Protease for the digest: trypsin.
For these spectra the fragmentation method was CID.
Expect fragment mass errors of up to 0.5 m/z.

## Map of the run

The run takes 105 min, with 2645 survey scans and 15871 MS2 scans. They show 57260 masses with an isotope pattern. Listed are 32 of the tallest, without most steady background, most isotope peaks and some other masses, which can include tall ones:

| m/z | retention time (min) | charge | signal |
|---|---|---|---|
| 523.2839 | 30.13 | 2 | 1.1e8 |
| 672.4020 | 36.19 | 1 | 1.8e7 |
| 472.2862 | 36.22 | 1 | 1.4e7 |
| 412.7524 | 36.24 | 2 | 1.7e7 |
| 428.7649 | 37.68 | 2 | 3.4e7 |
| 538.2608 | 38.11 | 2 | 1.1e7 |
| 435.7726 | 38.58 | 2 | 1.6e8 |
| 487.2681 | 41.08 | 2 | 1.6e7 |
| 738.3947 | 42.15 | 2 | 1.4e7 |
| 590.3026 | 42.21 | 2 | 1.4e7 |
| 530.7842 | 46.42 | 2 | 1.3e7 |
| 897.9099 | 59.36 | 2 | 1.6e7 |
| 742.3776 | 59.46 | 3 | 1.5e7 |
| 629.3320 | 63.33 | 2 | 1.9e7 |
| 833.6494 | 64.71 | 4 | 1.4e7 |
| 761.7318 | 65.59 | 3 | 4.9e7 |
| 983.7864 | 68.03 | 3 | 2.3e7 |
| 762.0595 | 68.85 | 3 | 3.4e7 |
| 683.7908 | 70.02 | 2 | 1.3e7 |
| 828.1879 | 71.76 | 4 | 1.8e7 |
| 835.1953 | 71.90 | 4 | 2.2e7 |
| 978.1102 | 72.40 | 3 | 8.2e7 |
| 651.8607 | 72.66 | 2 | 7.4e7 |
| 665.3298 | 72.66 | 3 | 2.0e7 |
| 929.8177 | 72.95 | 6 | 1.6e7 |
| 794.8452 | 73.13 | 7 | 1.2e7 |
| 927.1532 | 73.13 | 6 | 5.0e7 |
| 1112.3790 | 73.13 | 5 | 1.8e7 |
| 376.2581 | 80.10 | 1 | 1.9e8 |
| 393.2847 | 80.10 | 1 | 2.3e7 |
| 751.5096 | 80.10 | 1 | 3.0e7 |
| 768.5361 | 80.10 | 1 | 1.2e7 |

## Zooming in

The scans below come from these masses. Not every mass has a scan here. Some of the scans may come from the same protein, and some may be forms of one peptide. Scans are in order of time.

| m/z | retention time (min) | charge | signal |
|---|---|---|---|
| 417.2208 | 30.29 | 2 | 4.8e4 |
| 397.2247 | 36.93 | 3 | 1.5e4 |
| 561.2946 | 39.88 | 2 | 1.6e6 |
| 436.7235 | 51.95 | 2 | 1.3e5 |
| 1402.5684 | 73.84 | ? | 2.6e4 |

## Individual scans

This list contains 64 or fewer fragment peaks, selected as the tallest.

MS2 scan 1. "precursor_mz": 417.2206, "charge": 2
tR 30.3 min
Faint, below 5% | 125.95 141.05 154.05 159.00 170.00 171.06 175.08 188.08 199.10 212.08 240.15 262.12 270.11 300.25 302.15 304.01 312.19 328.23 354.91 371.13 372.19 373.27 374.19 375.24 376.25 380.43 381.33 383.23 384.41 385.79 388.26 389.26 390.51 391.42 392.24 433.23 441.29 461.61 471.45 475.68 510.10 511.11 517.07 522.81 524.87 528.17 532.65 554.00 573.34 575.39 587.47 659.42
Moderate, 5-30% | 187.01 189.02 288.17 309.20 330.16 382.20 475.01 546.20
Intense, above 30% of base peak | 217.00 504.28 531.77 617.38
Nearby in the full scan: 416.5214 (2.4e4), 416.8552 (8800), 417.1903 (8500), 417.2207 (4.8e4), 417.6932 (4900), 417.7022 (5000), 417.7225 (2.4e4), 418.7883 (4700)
Shortlist:
  SEISELR (60%)
  SEITDLR (15%)
Matched peaks, assuming the first: y(1) at 175.08 | a(2) at 189.02 | b(2)-18 at 199.10 | b(2) at 217.00 | y(2)-18 at 270.11 | y(2) at 288.17 | a(3) at 302.15 | b(3)-18 at 312.19 | b(3) at 330.16 | y(4) at 504.28 | b(5) at 546.20 | y(5) at 617.38 | b(6) at 659.42

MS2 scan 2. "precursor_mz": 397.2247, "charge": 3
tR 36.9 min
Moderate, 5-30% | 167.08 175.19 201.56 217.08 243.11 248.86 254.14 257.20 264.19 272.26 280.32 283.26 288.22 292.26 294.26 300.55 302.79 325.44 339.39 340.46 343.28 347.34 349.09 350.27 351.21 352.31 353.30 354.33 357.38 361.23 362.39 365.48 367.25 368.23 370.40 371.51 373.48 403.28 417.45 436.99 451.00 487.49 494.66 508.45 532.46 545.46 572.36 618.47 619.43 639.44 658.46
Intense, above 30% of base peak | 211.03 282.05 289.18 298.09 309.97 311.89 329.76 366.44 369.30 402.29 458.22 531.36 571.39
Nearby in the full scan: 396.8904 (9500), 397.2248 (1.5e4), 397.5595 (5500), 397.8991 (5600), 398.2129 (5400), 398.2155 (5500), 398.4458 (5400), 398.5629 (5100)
Shortlist:
  LSSGLITDLNR isolated at M+1 (80%)
  ESKLSELLNR isolated at M+1 (15%)
Matched peaks, assuming the first: y(1) at 175.19 | b(3) at 288.22 | y(2) at 289.18 | y(5)^2+ at 309.97 | y(6)^2+ at 366.44 | y(3) at 402.29 | y(3) isotope at 403.28 | b(5) at 458.22 | b(6) at 571.39 | b(6) isotope at 572.36

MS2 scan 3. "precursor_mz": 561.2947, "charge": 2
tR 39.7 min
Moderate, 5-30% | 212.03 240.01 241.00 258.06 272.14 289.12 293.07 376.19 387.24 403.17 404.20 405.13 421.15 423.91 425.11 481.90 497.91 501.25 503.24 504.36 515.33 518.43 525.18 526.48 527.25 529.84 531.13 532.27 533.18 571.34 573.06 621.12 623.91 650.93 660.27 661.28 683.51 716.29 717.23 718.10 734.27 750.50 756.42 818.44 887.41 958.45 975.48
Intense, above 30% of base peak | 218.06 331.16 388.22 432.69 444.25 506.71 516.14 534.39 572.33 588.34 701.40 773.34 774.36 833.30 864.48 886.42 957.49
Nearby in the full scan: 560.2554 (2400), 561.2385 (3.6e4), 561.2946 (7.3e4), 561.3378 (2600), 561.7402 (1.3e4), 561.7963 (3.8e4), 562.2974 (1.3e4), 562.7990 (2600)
Shortlist:
  QEYEQLIAK (90%)
Matched peaks: y(2) at 218.06 | b(2)-18 at 240.01 | b(2) at 258.06 | y(3) at 331.16 | b(3)-18 at 403.17 | b(3)-17 at 404.20 | b(3) at 421.15 | y(7)^2+ at 432.69 | y(4) at 444.25 | b(4)-17 at 533.18 | y(5) at 572.33 | b(5)-18 at 660.27 | y(6) at 701.40 | b(6)-18 at 773.34 | y(7) at 864.48 | b(7)-18 at 886.42

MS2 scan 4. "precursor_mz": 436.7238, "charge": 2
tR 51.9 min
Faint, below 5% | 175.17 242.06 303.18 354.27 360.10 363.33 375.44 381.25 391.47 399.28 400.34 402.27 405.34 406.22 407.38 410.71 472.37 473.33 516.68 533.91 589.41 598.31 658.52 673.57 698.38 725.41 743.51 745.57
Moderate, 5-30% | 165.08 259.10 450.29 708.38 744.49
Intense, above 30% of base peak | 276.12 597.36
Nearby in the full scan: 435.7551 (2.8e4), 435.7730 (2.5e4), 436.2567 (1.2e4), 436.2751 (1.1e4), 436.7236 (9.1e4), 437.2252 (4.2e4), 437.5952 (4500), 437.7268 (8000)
Shortlist:
  QFSPHTR (85%)
Matched peaks: b(2)-17 or y(2)-17 at 259.10 | y(2) or b(2) at 276.12 | y(5) at 597.36 | y(5) isotope at 598.31 | y(6) at 744.49 | y(6) isotope at 745.57

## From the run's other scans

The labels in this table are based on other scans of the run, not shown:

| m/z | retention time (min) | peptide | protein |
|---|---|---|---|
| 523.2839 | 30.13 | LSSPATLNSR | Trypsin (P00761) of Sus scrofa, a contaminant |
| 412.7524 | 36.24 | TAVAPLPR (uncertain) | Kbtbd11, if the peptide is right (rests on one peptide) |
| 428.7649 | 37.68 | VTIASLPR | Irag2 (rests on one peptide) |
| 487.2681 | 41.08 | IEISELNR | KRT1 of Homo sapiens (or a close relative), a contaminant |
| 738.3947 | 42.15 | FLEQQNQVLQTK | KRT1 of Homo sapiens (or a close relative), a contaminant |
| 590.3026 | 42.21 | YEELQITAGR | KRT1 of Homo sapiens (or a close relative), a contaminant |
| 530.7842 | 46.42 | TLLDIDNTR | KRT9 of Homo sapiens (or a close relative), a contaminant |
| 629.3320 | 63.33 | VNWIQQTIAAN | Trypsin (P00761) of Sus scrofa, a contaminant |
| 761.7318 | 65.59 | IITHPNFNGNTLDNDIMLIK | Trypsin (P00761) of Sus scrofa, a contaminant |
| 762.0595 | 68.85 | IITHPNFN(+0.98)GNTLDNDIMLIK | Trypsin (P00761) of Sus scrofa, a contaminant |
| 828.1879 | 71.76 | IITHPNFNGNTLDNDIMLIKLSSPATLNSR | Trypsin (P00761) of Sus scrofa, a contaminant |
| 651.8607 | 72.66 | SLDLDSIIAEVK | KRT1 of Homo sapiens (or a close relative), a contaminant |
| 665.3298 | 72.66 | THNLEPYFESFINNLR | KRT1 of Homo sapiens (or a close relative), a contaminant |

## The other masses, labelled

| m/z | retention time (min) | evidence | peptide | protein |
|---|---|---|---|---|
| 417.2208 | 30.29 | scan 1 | SEISELR (uncertain) | - |
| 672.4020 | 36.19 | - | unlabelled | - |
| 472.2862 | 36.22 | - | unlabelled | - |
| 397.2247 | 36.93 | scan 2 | LSSGLITDLNR isolated at M+1 (uncertain) | - |
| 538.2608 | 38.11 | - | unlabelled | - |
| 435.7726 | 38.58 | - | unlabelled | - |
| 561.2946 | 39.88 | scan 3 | QEYEQLIAK | KRT9 of Homo sapiens (or a close relative), a contaminant |
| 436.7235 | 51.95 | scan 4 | QFSPHTR | - |
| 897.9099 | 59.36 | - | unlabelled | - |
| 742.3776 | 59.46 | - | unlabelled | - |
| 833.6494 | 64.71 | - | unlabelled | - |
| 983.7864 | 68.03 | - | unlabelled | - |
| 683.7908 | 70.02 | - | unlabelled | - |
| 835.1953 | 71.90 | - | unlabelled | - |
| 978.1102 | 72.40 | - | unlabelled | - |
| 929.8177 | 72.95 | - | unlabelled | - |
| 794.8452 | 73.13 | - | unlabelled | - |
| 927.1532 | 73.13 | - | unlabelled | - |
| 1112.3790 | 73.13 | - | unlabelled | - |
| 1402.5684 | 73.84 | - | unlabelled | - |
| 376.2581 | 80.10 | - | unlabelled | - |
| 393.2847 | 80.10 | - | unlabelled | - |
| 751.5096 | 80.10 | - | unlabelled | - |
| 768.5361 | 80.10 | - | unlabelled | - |